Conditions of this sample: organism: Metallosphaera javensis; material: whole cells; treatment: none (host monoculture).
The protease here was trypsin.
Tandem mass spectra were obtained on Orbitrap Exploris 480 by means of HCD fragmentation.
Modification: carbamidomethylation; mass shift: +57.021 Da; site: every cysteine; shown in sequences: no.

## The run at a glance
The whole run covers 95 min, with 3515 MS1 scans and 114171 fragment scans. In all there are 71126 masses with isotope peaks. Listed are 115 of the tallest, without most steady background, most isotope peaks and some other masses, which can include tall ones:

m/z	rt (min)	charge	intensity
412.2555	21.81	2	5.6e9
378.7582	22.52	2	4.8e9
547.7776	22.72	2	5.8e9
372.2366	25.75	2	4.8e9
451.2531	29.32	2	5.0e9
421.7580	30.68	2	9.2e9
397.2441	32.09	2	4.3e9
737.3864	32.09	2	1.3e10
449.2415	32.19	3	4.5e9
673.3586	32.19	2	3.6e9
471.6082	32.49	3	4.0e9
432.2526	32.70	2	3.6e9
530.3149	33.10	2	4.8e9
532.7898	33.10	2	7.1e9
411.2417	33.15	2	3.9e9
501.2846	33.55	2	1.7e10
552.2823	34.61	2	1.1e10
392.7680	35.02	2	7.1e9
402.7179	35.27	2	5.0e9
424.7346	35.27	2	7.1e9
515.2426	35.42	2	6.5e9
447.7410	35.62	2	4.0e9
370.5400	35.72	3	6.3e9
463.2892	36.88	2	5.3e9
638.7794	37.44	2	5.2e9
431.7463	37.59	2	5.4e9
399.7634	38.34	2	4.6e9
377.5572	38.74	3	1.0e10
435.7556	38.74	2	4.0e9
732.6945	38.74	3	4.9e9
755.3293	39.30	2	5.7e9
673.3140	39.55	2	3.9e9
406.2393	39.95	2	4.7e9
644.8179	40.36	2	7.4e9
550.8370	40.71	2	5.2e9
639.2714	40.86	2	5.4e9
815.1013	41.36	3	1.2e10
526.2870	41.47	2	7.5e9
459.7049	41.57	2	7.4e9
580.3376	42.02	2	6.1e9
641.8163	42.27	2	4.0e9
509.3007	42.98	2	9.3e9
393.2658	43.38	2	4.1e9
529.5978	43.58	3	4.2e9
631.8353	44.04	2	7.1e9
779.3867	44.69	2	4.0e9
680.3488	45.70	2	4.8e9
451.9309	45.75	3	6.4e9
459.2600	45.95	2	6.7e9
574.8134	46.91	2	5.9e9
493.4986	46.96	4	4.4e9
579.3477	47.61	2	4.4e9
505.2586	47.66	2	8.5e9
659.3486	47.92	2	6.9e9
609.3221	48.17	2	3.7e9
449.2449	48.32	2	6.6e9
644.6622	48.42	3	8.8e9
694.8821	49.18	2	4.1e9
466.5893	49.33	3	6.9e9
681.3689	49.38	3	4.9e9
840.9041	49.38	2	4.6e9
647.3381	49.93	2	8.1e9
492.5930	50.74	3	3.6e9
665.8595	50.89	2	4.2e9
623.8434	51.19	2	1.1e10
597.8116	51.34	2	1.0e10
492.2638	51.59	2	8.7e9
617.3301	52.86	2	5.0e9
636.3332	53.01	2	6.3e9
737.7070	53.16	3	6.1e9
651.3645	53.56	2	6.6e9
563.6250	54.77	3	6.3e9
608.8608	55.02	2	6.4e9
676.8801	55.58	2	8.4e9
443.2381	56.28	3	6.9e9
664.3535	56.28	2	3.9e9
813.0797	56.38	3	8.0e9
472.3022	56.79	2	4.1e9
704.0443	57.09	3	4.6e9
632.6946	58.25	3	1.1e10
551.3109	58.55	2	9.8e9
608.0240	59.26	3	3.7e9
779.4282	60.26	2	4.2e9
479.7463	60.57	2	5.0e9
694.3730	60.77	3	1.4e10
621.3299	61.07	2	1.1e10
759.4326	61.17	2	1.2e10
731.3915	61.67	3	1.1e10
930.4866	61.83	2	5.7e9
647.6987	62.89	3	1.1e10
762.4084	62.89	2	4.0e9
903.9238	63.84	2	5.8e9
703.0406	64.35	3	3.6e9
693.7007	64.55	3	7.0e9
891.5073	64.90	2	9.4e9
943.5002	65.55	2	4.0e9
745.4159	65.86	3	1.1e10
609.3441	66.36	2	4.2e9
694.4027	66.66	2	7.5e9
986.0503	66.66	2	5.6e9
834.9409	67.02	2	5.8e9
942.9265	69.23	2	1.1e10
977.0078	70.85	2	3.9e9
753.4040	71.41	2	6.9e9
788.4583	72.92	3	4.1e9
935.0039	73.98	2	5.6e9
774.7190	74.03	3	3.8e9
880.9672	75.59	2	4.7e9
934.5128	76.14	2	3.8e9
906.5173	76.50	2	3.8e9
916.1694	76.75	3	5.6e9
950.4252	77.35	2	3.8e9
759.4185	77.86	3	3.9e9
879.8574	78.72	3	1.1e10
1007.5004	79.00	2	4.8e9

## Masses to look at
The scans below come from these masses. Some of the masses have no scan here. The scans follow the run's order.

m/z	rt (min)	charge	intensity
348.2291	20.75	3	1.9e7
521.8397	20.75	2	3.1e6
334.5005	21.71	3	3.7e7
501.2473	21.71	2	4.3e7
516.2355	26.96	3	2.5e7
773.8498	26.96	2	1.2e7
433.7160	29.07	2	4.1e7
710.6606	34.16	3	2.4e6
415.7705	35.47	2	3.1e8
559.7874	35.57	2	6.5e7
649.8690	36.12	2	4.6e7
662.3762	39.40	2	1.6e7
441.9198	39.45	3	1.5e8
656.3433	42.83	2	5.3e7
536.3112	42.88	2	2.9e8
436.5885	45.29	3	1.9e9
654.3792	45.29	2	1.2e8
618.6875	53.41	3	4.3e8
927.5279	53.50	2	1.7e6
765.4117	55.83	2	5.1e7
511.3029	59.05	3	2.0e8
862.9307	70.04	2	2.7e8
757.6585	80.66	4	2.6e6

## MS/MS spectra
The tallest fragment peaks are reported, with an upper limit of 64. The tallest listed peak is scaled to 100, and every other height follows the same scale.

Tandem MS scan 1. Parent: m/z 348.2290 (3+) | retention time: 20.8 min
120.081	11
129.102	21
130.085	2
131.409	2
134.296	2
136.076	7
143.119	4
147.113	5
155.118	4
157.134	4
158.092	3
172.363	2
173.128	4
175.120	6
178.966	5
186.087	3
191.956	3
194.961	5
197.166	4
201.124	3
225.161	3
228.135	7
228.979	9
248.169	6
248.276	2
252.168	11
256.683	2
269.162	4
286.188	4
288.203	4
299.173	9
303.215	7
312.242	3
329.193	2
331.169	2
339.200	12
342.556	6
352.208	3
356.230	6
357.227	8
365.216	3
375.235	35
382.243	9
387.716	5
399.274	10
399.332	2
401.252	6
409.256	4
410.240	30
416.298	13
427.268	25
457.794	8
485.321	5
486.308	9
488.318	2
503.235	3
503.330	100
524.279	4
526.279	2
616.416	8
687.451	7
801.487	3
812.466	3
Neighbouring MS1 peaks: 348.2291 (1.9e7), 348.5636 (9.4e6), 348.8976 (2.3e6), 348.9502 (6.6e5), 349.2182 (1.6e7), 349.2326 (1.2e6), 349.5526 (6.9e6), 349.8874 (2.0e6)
Annotated peaks:
y1	147.113
y2	303.215
y3	416.298
y4	503.330
y4²⁺	252.168
y5	616.416
y6	687.451
y7²⁺	401.252
y8²⁺	457.794
b3	356.230
b4	427.268
y1-H2O	129.102
y1-NH3	130.085
y2-NH3	286.188
y3-NH3	399.274
y4-H2O	485.321
y4-NH3	486.308
b2-NH3	225.161
b3-NH3	339.200
b4-H2O	409.256
b4-NH3	410.240
parent-NH3³⁺	342.556
internal-NA-CO	158.092
internal-IS-CO	173.128
internal-NA	186.087
internal-IS	201.124
internal-LN	228.135
internal-LNA	299.173
internal-SLR	357.227
Proposed sequence: KLNAISLRK
Conf.: very high, 99%

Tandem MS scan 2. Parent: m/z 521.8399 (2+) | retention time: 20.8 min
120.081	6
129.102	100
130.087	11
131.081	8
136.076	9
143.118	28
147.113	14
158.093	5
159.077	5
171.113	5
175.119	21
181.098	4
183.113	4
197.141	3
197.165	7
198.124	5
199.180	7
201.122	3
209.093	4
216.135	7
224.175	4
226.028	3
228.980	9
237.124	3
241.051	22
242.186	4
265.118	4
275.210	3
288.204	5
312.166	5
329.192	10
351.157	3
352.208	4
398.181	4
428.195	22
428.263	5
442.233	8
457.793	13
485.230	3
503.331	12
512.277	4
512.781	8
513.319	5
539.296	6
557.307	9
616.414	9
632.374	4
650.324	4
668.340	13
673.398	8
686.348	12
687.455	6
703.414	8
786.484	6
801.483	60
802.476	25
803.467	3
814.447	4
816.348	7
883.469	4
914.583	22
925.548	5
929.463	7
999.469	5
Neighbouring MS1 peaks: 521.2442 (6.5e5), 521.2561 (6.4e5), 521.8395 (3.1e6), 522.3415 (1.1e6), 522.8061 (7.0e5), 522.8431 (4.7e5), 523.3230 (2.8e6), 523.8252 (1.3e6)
Same neutral mass as scan 1, at another charge and at about the same time. Shared peaks include that scan's y1, y4, y5, y6 and y8²⁺.
Annotated peaks:
y1	147.113
y4	503.331
y5	616.414
y6	687.455
y7	801.483
y8	914.583
y8²⁺	457.793
b2	242.186
y1-H2O	129.102
y1-NH3	130.087
b2-H2O	224.175
parent-NH3²⁺	513.319
Proposed sequence: KLNAISLRK
Conf.: very high, 99%

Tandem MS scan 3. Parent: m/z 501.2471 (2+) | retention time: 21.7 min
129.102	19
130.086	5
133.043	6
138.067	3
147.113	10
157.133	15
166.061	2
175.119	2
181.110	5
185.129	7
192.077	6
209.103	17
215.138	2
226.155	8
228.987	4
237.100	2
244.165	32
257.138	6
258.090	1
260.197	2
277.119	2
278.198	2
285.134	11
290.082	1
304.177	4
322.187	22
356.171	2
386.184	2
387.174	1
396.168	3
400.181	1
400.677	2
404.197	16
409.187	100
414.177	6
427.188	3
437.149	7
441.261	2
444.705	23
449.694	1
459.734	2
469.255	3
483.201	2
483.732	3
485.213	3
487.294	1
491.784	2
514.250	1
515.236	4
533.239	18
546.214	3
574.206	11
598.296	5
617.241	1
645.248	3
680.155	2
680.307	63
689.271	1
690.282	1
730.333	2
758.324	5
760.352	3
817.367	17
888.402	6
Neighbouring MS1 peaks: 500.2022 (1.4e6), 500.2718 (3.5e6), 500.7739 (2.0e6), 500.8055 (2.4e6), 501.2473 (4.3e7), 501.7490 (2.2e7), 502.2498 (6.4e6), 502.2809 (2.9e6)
Annotated peaks:
y1	147.113
y2	244.165
y3	404.197
y4	533.239
y5	680.307
y6	817.367
y6²⁺	409.187
y7	888.402
y7²⁺	444.705
b2	185.129
b3	322.187
b4	469.255
b5	598.296
b6	758.324
y1-H2O	129.102
y1-NH3	130.086
y2-H2O	226.155
y3-H2O	386.184
y3-NH3	387.174
y6-H2O²⁺	400.181
y6-NH3²⁺	400.677
b3-H2O	304.177
a2	157.133
a4	441.261
a6	730.333
internal-AH-CO	181.110
internal-AH	209.103
internal-HF-CO	257.138
internal-CP	258.090
internal-FE	277.119
internal-HF	285.134
internal-EC	290.082
internal-AHF	356.171
internal-HFE-H2O	396.168
internal-HFE	414.177
internal-FEC	437.149
internal-AHFE	485.213
internal-HFEC	574.206
Imm-C(cam)	133.043
Proposed sequence: LAHFECPK
Conf.: very high, 99%

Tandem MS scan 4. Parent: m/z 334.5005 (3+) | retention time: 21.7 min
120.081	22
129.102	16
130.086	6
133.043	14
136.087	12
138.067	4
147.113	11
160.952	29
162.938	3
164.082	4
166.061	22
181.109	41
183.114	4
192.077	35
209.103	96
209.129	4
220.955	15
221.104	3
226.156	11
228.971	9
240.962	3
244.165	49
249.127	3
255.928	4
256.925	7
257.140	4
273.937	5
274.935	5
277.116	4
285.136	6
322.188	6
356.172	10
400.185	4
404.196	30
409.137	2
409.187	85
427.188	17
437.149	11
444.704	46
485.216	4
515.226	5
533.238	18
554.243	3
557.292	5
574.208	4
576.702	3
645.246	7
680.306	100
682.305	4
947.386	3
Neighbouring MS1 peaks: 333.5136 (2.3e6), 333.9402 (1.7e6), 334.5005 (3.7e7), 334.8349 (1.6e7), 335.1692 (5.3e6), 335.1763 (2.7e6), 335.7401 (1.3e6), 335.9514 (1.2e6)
Same neutral mass as scan 3, in a different charge state and at about the same time. Shared peaks include scan 3's b3, y1, y2, y3, y4, y5, y6²⁺ and y7²⁺.
Annotated peaks:
y1	147.113
y2	244.165
y3	404.196
y4	533.238
y5	680.306
y6²⁺	409.187
y7²⁺	444.704
b3	322.188
y1-H2O	129.102
y1-NH3	130.086
y2-H2O	226.156
y4-H2O	515.226
y6-H2O²⁺	400.185
internal-AH-CO	181.109
internal-AH	209.103
internal-HF-CO	257.140
internal-FE	277.116
internal-HF	285.136
internal-AHF	356.172
internal-FEC	437.149
internal-AHFE	485.216
internal-HFEC	574.208
Imm-F	120.081
Imm-C(cam)	133.043
Proposed sequence: LAHFECPK
Conf.: very high, 99%

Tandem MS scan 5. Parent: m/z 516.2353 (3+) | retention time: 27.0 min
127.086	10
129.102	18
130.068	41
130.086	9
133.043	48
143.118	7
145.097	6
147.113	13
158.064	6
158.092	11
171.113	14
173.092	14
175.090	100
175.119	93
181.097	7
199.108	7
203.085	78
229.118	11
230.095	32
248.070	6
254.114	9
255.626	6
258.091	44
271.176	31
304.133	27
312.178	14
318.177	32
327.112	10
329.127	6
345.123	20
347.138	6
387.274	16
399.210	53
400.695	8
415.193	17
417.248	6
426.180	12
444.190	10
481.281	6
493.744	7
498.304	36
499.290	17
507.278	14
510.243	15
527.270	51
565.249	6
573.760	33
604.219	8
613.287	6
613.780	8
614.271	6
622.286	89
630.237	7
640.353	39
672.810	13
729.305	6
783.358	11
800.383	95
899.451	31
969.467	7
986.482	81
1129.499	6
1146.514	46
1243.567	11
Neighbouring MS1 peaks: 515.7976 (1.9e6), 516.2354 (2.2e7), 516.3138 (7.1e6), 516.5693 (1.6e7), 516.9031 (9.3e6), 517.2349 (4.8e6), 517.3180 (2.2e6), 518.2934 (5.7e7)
Annotated peaks:
y1	175.119
y2	312.178
y3	399.210
y4	527.270
y5	640.353
y6	800.383
y6²⁺	400.695
y7	899.451
y8	986.482
y8²⁺	493.744
y9	1146.514
y9²⁺	573.760
y10	1243.567
y10²⁺	622.286
y10³⁺	415.193
y11²⁺	672.810
b2	203.085
b3	304.133
y1-NH3	158.092
y4-NH3	510.243
y4-NH3²⁺	255.626
y6-NH3	783.358
y9-NH3²⁺	565.249
y10-H2O²⁺	613.287
b6-H2O	630.237
b7-H2O	729.305
a2	175.090
internal-AT-CO	145.097
internal-TP-CO	171.113
internal-AT	173.092
internal-TP-H2O	181.097
internal-TP	199.108
internal-PC-CO	230.095
internal-CS	248.070
internal-PC	258.091
internal-PCS-H2O	327.112
internal-CSV-H2O	329.127
internal-PCS	345.123
internal-CSV	347.138
internal-PCSV	444.190
internal-PCSVC	604.219
Imm-C(cam)	133.043
Proposed sequence: MATPCSVCLQSHR
Conf.: very high, 99%

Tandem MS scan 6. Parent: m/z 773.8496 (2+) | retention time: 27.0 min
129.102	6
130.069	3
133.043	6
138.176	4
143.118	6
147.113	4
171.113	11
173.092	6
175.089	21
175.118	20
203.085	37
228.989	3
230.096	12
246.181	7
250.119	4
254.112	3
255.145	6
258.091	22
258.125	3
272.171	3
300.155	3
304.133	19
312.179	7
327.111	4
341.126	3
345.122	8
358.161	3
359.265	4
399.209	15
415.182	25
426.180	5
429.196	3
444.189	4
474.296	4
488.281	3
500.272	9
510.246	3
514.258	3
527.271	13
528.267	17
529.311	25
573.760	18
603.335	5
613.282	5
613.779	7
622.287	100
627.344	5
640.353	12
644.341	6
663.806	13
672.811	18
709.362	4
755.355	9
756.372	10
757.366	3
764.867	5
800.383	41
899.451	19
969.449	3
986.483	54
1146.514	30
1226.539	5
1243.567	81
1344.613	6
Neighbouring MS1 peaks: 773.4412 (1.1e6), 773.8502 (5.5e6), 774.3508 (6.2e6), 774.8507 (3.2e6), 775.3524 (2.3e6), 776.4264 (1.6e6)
Same neutral mass as scan 5, in a different charge state and at about the same time. The peaks in common include that scan's y6, y7, y8, y9, y9²⁺, y10, y10²⁺ and y11²⁺.
Annotated peaks:
y1	175.118
y2	312.179
y3	399.209
y4	527.271
y5	640.353
y6	800.383
y7	899.451
y8	986.483
y9	1146.514
y9²⁺	573.760
y10	1243.567
y10²⁺	622.287
y11	1344.613
y11²⁺	672.811
b2	203.085
b3	304.133
y4-NH3	510.246
y8-NH3	969.449
y10-NH3	1226.539
y10-H2O²⁺	613.282
y10-NH3²⁺	613.779
y11-H2O²⁺	663.806
a2	175.089
internal-AT	173.092
internal-PC-CO	230.096
internal-PC	258.091
internal-PCS-H2O	327.111
internal-PCS	345.122
internal-PCSV	444.189
Imm-C(cam)	133.043
Proposed sequence: MATPCSVCLQSHR
Conf.: very high, 99%

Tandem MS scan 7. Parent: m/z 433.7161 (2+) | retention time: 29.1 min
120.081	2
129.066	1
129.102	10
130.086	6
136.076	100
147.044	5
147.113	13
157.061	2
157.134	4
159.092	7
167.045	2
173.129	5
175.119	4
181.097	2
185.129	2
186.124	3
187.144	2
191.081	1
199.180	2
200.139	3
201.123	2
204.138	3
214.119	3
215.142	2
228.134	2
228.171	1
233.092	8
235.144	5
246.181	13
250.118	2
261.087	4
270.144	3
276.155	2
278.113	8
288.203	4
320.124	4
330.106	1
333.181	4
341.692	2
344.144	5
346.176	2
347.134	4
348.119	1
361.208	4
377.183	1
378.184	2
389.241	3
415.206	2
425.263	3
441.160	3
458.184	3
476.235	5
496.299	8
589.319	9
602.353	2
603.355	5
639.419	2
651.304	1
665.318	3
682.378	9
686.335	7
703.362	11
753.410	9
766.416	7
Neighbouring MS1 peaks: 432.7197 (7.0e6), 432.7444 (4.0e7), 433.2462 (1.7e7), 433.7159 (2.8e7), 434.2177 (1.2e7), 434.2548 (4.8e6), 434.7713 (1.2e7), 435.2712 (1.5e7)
Annotated peaks:
y1	147.113
y2	246.181
y3	361.208
y4	476.235
y5	589.319
y6	703.362
b2	278.113
y1-H2O	129.102
y1-NH3	130.086
y2-H2O	228.171
y6-NH3	686.335
b2-NH3	261.087
a2	250.118
internal-NL-CO	200.139
internal-NL	228.134
internal-LDD	344.144
Imm-Y	136.076
Proposed sequence: YNLDDVK
Conf.: very high, 99%

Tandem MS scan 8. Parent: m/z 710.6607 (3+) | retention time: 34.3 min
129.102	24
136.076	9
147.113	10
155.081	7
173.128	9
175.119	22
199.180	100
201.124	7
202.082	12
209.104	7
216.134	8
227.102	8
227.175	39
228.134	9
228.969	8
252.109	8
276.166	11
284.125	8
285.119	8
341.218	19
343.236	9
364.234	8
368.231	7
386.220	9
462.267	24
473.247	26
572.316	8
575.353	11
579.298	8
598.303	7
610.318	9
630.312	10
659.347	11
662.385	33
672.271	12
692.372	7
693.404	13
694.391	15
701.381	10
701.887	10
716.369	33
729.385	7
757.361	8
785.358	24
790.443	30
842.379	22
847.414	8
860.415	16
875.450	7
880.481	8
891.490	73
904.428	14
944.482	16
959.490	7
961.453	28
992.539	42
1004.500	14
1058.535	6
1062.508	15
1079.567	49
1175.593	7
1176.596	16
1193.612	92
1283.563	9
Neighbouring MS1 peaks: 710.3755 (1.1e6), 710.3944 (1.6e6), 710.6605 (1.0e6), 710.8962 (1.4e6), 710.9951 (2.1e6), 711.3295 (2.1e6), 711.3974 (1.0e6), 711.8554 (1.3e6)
Annotated peaks:
y1	175.119
y4	386.220
y5	473.247
y6	572.316
y7	659.347
y8	716.369
y9	847.414
y10	904.428
y11	961.453
y12	1062.508
b2	209.104
b6	672.271
b7	785.358
b8	842.379
b13	1283.563
a7	757.361
internal-GIG	228.134
internal-GPE	284.125
Imm-Y	136.076
Proposed sequence: HAYQDGIGPETGGMGSVSGPGR
Conf.: very high, 99%
Likely also present: LINSTTQSISVTR, charge 2, m/z 710.39; its peaks: b2 227.175, y2 276.166, b3 341.218, y4 462.267, y5 575.353, y6 662.385, y7 790.443, y8 891.490, y9 992.539, y10 1079.567, y11 1193.612

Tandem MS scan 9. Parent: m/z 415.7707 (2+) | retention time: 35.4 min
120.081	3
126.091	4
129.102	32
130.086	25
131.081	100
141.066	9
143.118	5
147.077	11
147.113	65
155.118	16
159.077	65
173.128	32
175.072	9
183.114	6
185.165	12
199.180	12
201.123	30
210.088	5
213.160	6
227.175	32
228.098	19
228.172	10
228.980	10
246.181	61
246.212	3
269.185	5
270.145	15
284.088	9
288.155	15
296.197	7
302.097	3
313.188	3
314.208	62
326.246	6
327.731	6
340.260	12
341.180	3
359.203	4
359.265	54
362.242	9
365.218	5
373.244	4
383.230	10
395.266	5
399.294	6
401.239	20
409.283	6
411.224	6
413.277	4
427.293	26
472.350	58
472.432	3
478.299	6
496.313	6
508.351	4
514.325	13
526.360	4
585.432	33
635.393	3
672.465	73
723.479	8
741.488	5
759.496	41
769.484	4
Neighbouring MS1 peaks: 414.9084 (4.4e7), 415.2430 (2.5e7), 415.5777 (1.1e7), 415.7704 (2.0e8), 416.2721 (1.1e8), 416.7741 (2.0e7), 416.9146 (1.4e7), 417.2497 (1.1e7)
Annotated peaks:
y1	147.113
y2	246.181
y3	359.265
y4	472.350
y5	585.432
y6	672.465
y7	759.496
b2	159.077
y1-H2O	129.102
y1-NH3	130.086
y2-H2O	228.172
y6-H2O²⁺	327.731
y7-H2O	741.488
b2-H2O	141.066
b3-H2O	228.098
b4-H2O	341.180
a2	131.081
internal-SS-CO	147.077
internal-SL-CO	173.128
internal-SS	175.072
internal-SL-H2O	183.114
internal-LV-CO	185.165
internal-LI-CO	199.180
internal-SL	201.123
internal-LV	213.160
internal-LI	227.175
internal-SSL-H2O	270.145
internal-SSL	288.155
internal-SLI-H2O	296.197
internal-SLI	314.208
internal-ILV	326.246
internal-LIL	340.260
internal-SSLI	401.239
internal-SLIL	427.293
Proposed sequence: ASSLILVK
Conf.: moderate, 80%
Other possibilities: ASSIILVK - very low, 20%
I/L variants: identical fragment masses.

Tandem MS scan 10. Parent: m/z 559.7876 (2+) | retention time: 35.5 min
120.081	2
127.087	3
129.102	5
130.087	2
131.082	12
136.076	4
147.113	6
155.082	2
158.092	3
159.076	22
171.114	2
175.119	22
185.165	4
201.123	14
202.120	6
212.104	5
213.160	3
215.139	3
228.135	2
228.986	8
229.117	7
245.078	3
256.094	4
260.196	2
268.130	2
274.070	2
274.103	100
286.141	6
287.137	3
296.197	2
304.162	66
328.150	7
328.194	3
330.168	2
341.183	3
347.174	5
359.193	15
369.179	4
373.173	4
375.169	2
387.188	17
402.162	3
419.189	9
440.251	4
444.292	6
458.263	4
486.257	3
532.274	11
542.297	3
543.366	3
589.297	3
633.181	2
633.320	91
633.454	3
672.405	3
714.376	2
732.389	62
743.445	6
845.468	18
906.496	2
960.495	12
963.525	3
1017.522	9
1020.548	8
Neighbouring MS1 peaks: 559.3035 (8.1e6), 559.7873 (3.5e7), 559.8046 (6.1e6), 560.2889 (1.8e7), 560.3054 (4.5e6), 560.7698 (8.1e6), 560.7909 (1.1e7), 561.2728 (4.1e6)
Annotated peaks: -
Proposed sequence: none found

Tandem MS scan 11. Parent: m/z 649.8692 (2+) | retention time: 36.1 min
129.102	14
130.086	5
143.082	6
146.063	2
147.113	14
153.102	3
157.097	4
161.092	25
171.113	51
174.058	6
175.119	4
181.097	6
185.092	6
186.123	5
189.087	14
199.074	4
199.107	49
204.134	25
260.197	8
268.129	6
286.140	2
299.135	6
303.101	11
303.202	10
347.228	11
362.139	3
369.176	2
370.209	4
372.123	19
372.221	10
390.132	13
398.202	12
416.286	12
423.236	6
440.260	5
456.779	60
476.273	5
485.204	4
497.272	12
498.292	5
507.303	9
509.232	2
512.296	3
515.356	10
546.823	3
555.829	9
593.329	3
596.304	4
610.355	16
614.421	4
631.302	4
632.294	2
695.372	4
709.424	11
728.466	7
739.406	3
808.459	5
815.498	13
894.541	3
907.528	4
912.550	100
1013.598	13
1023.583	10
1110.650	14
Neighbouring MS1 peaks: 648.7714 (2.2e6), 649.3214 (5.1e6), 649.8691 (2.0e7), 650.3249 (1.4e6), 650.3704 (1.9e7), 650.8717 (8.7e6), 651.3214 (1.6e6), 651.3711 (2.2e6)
Annotated peaks:
y1	147.113
y2	204.134
y3	303.202
y4	416.286
y5	515.356
y6	614.421
y7	728.466
y8	815.498
y9	912.550
y9²⁺	456.779
y10	1013.598
y10²⁺	507.303
y11	1110.650
y11²⁺	555.829
b2	189.087
b3	286.140
y1-H2O	129.102
y1-NH3	130.086
y2-H2O	186.123
y9-H2O	894.541
y10-H2O²⁺	498.292
y11-H2O²⁺	546.823
b3-H2O	268.129
b4-H2O	369.176
a2	161.092
internal-VG	157.097
internal-PT-CO	171.113
internal-PT-H2O	181.097
internal-SP	185.092
internal-PT	199.107
internal-PSN	299.135
internal-PSNV	398.202
internal-PSNVV	497.272
internal-PTPSNV	596.304
internal-PSNVVL	610.355
Proposed sequence: TSPTPSNVVLVGK
Conf.: very high, 99%

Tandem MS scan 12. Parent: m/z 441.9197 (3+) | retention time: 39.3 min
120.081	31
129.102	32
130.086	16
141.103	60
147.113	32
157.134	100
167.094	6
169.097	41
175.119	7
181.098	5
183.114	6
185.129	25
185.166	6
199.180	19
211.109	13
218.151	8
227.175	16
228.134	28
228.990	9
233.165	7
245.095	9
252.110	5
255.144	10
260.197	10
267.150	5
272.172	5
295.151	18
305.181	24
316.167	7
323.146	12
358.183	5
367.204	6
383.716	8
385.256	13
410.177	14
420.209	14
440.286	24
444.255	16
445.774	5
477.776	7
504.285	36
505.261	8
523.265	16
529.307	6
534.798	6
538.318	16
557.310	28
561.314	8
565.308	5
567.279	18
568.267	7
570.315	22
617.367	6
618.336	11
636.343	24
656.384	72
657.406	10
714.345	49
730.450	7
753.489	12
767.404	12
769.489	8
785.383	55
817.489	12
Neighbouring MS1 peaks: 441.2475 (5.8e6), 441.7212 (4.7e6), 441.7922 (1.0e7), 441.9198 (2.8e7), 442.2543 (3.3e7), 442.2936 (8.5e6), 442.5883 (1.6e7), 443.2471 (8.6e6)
Annotated peaks:
y1	147.113
y2	260.197
y4	504.285
y5	617.367
y6	730.450
y7	817.489
y8²⁺	477.776
y10²⁺	534.798
y11²⁺	570.315
b2	185.129
y1-H2O	129.102
y1-NH3	130.086
y4-CH4SO	440.286
y7-CH4SO	753.489
y8-CH4SO²⁺	445.774
y11-CH4SO²⁺	538.318
y11-H2O²⁺	561.314
a2	157.134
internal-GGH	252.110
internal-AGGH	323.146
internal-IPM[+15.9949]	358.183
Proposed sequence: ALAGGHSLIPM[+15.9949]LK
Conf.: very high, 99%

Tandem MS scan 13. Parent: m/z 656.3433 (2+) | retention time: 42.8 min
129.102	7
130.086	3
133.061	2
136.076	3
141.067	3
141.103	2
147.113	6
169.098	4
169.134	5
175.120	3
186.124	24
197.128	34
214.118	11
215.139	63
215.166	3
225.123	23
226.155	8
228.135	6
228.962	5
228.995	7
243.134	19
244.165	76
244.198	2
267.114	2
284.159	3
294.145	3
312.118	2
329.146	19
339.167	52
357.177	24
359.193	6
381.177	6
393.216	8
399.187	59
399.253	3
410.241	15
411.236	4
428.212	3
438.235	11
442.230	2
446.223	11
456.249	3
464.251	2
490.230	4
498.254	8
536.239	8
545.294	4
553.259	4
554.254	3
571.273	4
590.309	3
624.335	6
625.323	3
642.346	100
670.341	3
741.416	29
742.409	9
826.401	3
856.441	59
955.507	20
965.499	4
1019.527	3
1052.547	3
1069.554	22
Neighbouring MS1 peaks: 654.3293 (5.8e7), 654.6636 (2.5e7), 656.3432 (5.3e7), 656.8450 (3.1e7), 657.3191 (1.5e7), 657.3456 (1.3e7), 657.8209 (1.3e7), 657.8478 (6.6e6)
Annotated peaks:
y1	147.113
y2	244.165
y3	359.193
y4	446.223
y5	545.294
y6	642.346
y7	741.416
y8	856.441
y9	955.507
y10	1069.554
b2	243.134
b3	357.177
b4	456.249
b5	571.273
b6	670.341
y1-H2O	129.102
y1-NH3	130.086
y2-H2O	226.155
y4-H2O	428.212
y6-H2O	624.335
y6-NH3	625.323
b2-H2O	225.123
b3-H2O	339.167
b4-H2O	438.235
b5-H2O	553.259
a2	215.139
internal-VP-CO	169.134
internal-NV-CO	186.124
internal-VP	197.128
internal-NV	214.118
internal-LN	228.135
internal-PVS	284.159
internal-NVD	329.146
internal-PVSD	399.187
internal-LNVD	442.230
Proposed sequence: ELNVDVPVSDPK
Conf.: very high, 99%

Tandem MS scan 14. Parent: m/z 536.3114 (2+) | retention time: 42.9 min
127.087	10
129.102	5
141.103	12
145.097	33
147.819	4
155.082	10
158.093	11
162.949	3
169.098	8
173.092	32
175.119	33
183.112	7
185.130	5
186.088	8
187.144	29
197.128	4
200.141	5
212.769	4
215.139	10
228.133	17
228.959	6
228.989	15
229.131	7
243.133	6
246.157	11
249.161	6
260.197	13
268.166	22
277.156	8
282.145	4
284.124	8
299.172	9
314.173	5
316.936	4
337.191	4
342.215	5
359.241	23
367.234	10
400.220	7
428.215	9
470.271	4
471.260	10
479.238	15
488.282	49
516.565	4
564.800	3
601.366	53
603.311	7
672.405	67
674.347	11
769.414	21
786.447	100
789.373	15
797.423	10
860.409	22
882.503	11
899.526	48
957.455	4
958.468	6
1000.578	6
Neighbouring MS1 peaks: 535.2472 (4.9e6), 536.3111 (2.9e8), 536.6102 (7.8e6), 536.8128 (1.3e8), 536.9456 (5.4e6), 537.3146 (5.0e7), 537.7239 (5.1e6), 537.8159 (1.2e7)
Annotated peaks: -
Proposed sequence: no peptide assigned

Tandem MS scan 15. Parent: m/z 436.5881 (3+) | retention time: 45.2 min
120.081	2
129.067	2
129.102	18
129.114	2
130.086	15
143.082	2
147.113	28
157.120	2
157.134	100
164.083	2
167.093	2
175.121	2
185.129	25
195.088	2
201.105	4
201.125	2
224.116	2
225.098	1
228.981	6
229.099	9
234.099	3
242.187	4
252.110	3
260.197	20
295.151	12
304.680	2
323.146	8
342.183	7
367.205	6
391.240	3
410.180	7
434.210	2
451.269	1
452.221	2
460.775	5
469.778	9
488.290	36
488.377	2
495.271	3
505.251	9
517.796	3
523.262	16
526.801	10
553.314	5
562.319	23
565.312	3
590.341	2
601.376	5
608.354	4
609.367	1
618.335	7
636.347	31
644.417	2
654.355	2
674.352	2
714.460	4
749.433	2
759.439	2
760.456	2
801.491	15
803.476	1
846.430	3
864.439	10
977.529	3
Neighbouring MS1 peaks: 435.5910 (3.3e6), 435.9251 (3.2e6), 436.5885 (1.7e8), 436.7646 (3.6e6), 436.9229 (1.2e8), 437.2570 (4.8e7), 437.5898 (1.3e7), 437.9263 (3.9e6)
Against scan 12, this peptide measures about 15.99 Da lighter. The peaks in common include that scan's b2, y1 and y2. Moved by the same mass, divided by the ion's charge: scan 12's y4 to 488.290, y5 to 601.376, y6 to 714.460, y7 to 801.491, y8²⁺ to 469.778.
Annotated peaks:
y1	147.113
y2	260.197
y3	391.240
y4	488.290
y5	601.376
y6	714.460
y7	801.491
y8²⁺	469.778
y10²⁺	526.801
y11²⁺	562.319
b2	185.129
y1-H2O	129.102
y1-NH3	130.086
y2-H2O	242.187
y8-H2O²⁺	460.775
y10-H2O²⁺	517.796
y11-H2O²⁺	553.314
a2	157.134
internal-AG	129.067
internal-GH-CO	167.093
internal-GH	195.088
internal-PM-CO	201.105
internal-SL	201.125
internal-HS	225.098
internal-PM	229.099
internal-GGH	252.110
internal-AGGH	323.146
internal-IPM	342.183
internal-HSLI	451.269
Proposed sequence: ALAGGHSLIPMLK
Conf.: very high, 99%

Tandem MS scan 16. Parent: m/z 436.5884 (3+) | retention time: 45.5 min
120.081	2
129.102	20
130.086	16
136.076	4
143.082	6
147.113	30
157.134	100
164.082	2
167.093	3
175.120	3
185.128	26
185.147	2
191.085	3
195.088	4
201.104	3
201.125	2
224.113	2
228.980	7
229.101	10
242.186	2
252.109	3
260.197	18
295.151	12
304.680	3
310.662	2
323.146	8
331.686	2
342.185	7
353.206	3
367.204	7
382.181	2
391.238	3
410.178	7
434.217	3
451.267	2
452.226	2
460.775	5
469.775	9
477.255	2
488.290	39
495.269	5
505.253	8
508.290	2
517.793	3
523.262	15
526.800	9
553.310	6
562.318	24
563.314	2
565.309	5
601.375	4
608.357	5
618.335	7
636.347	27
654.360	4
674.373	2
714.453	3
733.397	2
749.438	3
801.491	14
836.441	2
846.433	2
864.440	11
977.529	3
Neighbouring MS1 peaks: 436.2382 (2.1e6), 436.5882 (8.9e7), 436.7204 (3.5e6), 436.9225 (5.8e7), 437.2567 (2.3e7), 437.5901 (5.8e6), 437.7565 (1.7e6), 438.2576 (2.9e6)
Same precursor as scan 15 and at about the same time. Recurring here: scan 15's y3, y4, y5, y6, y7, y8²⁺, y10²⁺ and y11²⁺.
Annotated peaks:
y1	147.113
y2	260.197
y3	391.238
y4	488.290
y5	601.375
y6	714.453
y7	801.491
y8²⁺	469.775
y10²⁺	526.800
y11²⁺	562.318
b2	185.128
y1-H2O	129.102
y1-NH3	130.086
y2-H2O	242.186
y8-H2O²⁺	460.775
y10-H2O²⁺	517.793
y11-H2O²⁺	553.310
a2	157.134
internal-GH-CO	167.093
internal-GH	195.088
internal-PM-CO	201.104
internal-SL	201.125
internal-PM	229.101
internal-GGH	252.109
internal-AGGH	323.146
internal-IPM	342.185
internal-HSLI	451.267
Proposed sequence: ALAGGHSLIPMLK
Conf.: very high, 99%

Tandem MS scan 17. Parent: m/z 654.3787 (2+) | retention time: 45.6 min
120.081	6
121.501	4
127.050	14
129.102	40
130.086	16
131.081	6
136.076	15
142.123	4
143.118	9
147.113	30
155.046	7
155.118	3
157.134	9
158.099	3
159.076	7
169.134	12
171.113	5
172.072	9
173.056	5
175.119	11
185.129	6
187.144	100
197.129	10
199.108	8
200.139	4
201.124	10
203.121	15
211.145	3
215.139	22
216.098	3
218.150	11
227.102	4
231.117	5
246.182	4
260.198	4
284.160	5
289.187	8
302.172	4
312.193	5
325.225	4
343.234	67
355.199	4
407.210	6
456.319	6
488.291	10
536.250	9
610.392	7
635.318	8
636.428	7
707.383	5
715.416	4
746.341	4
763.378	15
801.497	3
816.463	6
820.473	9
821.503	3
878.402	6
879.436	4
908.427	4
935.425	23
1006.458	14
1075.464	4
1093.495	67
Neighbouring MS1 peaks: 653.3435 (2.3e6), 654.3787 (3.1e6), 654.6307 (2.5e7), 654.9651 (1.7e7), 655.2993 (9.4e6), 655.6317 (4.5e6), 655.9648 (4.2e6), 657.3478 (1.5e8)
Same neutral mass as scan 15, at another charge and at about the same time. The peaks in common include that scan's b2, y1, y2, y4 and y7.
Annotated peaks:
y1	147.113
y2	260.198
y4	488.291
y7	801.497
b2	185.129
b8	707.383
b9	820.473
y1-H2O	129.102
y1-NH3	130.086
a2	157.134
Proposed sequence: ALAGGHSLIPMLK
Conf.: high, 90%

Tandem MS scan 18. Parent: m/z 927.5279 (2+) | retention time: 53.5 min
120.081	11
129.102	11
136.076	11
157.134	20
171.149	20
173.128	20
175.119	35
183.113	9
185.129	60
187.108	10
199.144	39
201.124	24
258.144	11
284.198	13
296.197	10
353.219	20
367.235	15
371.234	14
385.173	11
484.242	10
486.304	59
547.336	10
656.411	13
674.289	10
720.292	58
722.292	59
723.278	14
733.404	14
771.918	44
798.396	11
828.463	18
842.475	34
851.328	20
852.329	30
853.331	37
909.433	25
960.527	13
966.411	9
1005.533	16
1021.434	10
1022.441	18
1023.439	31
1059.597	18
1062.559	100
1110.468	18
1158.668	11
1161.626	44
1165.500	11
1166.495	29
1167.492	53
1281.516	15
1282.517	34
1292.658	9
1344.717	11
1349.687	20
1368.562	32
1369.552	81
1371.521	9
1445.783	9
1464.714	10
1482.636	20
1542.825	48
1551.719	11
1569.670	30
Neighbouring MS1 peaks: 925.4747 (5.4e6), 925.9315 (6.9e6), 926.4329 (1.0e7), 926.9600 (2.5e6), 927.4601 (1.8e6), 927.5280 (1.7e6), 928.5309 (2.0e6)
Annotated peaks:
y4	547.336
y6	733.404
y8	960.527
y9	1059.597
y10	1158.668
y12	1344.717
y13	1445.783
y14	1542.825
y14²⁺	771.918
y15²⁺	828.463
b2	199.144
y1-H2O	129.102
a2	171.149
Imm-F	120.081
Proposed sequence: VVLPTGEVVQVGEPFRK
Conf.: very high, 99%

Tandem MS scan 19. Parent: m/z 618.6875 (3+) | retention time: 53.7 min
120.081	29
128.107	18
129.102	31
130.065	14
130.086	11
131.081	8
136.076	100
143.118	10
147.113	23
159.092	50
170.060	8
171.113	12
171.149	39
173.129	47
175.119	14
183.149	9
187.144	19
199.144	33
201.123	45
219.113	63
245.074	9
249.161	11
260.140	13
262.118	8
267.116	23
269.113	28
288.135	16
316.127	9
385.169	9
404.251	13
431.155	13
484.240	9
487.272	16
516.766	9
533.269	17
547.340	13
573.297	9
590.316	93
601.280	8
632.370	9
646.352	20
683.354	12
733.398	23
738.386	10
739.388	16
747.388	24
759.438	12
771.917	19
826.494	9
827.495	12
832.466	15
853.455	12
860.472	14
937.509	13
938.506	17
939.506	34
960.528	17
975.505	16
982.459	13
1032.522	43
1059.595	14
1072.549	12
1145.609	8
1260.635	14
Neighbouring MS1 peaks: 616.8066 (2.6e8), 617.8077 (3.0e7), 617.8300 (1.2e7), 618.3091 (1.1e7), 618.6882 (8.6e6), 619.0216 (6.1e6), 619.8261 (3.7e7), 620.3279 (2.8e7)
Same neutral mass as scan 18, at another charge and at about the same time. The peaks in common include that scan's b2, y4, y6, y8, y9 and y14²⁺.
Annotated peaks:
y1	147.113
y4	547.340
y6	733.398
y7	832.466
y8	960.528
y9	1059.595
y14²⁺	771.917
b2	199.144
y1-H2O	129.102
y1-NH3	130.086
a2	171.149
Imm-F	120.081
Proposed sequence: VVLPTGEVVQVGEPFRK
Conf.: very high, 99%

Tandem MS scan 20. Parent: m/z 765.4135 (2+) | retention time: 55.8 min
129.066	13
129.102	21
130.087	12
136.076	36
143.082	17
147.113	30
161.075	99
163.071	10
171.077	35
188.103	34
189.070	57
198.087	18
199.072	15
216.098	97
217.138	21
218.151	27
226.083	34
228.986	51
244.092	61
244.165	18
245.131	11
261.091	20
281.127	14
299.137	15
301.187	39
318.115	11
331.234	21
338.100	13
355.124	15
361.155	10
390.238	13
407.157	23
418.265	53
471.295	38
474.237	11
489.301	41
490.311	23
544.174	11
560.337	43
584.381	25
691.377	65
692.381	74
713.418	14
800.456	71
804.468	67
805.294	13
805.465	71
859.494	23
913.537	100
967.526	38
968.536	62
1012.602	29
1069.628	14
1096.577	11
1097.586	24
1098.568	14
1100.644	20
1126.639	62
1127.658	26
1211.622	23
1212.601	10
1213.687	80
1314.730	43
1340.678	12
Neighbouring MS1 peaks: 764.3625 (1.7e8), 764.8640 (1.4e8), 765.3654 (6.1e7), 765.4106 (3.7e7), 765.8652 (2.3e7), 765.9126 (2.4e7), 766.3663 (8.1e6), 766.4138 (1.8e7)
Annotated peaks: -
Proposed sequence: not identified

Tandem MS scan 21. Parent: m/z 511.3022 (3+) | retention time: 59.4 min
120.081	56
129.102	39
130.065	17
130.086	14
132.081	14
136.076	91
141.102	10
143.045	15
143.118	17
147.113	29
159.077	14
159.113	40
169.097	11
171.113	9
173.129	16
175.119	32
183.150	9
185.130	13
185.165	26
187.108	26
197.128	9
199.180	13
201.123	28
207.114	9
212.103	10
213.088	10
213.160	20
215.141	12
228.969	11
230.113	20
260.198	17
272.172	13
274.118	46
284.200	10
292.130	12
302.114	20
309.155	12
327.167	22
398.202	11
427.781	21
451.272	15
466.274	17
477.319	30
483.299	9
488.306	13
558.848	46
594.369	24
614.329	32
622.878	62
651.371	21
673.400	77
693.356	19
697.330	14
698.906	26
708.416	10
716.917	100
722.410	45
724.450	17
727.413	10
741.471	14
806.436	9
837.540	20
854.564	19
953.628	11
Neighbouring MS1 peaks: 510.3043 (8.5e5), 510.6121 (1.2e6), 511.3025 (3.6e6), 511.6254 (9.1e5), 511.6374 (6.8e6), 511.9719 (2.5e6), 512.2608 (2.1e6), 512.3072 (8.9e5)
Annotated peaks:
y1	175.119
y2	272.172
y6	741.471
y7	854.564
y7²⁺	427.781
y8	953.628
y8²⁺	477.319
y9²⁺	558.848
y10²⁺	594.369
y11²⁺	622.878
y12²⁺	673.400
y13²⁺	716.917
b2	187.108
y6-NH3	724.450
y7-NH3	837.540
b2-H2O	169.097
b4-H2O	327.167
b5-H2O	398.202
a2	159.113
internal-TG	159.077
internal-LS-CO	173.129
internal-VL-CO	185.165
internal-LS	201.123
internal-TGA-H2O	212.103
internal-VL	213.160
internal-TGA	230.113
internal-GAY	292.130
Imm-Y	136.076
Proposed sequence: VSTGAYVLSLLRPR
Conf.: very high, 99%
Likely also present: ILHEAELLYYLR, charge 3, m/z 511.62; its peaks: y4 614.329, b6 693.356, y5 727.413, b7 806.436

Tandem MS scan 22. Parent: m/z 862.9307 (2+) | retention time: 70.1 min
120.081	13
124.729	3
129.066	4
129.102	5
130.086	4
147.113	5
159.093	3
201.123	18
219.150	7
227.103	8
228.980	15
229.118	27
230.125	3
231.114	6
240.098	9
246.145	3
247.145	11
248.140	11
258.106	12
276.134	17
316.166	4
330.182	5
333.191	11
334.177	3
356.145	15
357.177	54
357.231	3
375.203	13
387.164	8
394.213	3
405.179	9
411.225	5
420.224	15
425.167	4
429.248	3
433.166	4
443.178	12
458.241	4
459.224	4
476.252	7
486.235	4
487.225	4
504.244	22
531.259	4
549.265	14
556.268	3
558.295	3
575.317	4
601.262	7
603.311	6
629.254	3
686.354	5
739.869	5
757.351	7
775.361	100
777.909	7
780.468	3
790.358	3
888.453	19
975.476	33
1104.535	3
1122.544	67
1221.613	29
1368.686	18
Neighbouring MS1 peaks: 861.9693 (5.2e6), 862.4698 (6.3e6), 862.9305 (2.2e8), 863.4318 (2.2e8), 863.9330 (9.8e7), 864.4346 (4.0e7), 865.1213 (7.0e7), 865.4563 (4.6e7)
Annotated peaks:
y1	147.113
y2	333.191
y3	420.224
y10	1221.613
y11	1368.686
b2	229.118
b3	357.177
b4	504.244
y1-H2O	129.102
y1-NH3	130.086
y2-NH3	316.166
y12-H2O²⁺	739.869
b4-H2O	486.235
a2	201.123
a4	476.252
internal-EQF-H2O	387.164
internal-EQF	405.179
Imm-F	120.081
Imm-W	159.093
Proposed sequence: VEQFIFSLPEDSWK
Conf.: high, 85%

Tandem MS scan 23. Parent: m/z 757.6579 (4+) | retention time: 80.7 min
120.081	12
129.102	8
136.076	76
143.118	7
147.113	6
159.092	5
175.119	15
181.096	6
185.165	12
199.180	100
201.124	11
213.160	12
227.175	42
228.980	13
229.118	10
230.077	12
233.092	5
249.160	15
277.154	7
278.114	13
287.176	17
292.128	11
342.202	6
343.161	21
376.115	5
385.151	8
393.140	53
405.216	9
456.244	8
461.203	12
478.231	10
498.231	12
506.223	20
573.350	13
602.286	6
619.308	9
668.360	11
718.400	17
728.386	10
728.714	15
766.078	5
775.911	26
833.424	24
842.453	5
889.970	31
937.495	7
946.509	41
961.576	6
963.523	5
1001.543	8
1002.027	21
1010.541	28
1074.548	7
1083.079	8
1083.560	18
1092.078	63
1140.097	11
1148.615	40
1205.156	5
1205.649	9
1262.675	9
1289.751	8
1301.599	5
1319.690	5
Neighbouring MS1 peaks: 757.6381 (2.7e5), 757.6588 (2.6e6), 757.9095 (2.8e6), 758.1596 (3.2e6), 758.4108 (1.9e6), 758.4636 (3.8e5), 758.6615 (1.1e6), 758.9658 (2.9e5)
Annotated peaks:
y1	175.119
y4	573.350
y4²⁺	287.176
y11²⁺	718.400
y12²⁺	775.911
y13²⁺	833.424
y14²⁺	889.970
y15²⁺	946.509
y16²⁺	1010.541
y17²⁺	1092.078
y17³⁺	728.386
y18²⁺	1148.615
y18³⁺	766.078
y19²⁺	1205.156
y20²⁺	1262.675
y21²⁺	1319.690
b2	227.175
b5	619.308
y16-H2O²⁺	1001.543
y16-NH3²⁺	1002.027
y17-NH3²⁺	1083.560
y18-NH3²⁺	1140.097
b5-NH3	602.286
a2	199.180
internal-DI-CO	201.124
internal-DI	229.118
internal-ND	230.077
internal-IY-CO	249.160
internal-IY	277.154
internal-YN	278.114
internal-YQ	292.128
internal-DII	342.202
internal-NDI	343.161
internal-YND	393.140
internal-IYQ	405.216
internal-NDII	456.244
internal-IYND	506.223
Imm-Y	136.076
y17³⁺+i	728.714
y19²⁺+i	1205.649
Proposed sequence: IIYNDIIYQLIDDTIKYIEDLRER
Conf.: very high, 99%

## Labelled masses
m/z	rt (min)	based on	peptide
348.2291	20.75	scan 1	KLNAISLRK
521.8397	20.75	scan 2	KLNAISLRK
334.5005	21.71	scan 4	LAHFECPK
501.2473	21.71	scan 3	LAHFECPK
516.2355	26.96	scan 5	MATPCSVCLQSHR
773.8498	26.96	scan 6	MATPCSVCLQSHR
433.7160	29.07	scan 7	YNLDDVK
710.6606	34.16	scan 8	HAYQDGIGPETGGMGSVSGPGR
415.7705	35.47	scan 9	ASSLILVK (I or L uncertain)
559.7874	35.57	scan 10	not assigned
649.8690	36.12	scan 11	TSPTPSNVVLVGK
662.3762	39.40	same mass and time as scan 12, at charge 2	ALAGGHSLIPM[+15.9949]LK
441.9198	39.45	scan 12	ALAGGHSLIPM[+15.9949]LK
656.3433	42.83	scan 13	ELNVDVPVSDPK
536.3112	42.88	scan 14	not assigned
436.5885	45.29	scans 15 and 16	ALAGGHSLIPMLK
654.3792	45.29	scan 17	ALAGGHSLIPMLK
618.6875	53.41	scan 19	VVLPTGEVVQVGEPFRK
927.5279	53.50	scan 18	VVLPTGEVVQVGEPFRK
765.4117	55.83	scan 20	not assigned
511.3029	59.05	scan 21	VSTGAYVLSLLRPR
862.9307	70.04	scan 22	VEQFIFSLPEDSWK
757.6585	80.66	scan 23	IIYNDIIYQLIDDTIKYIEDLRER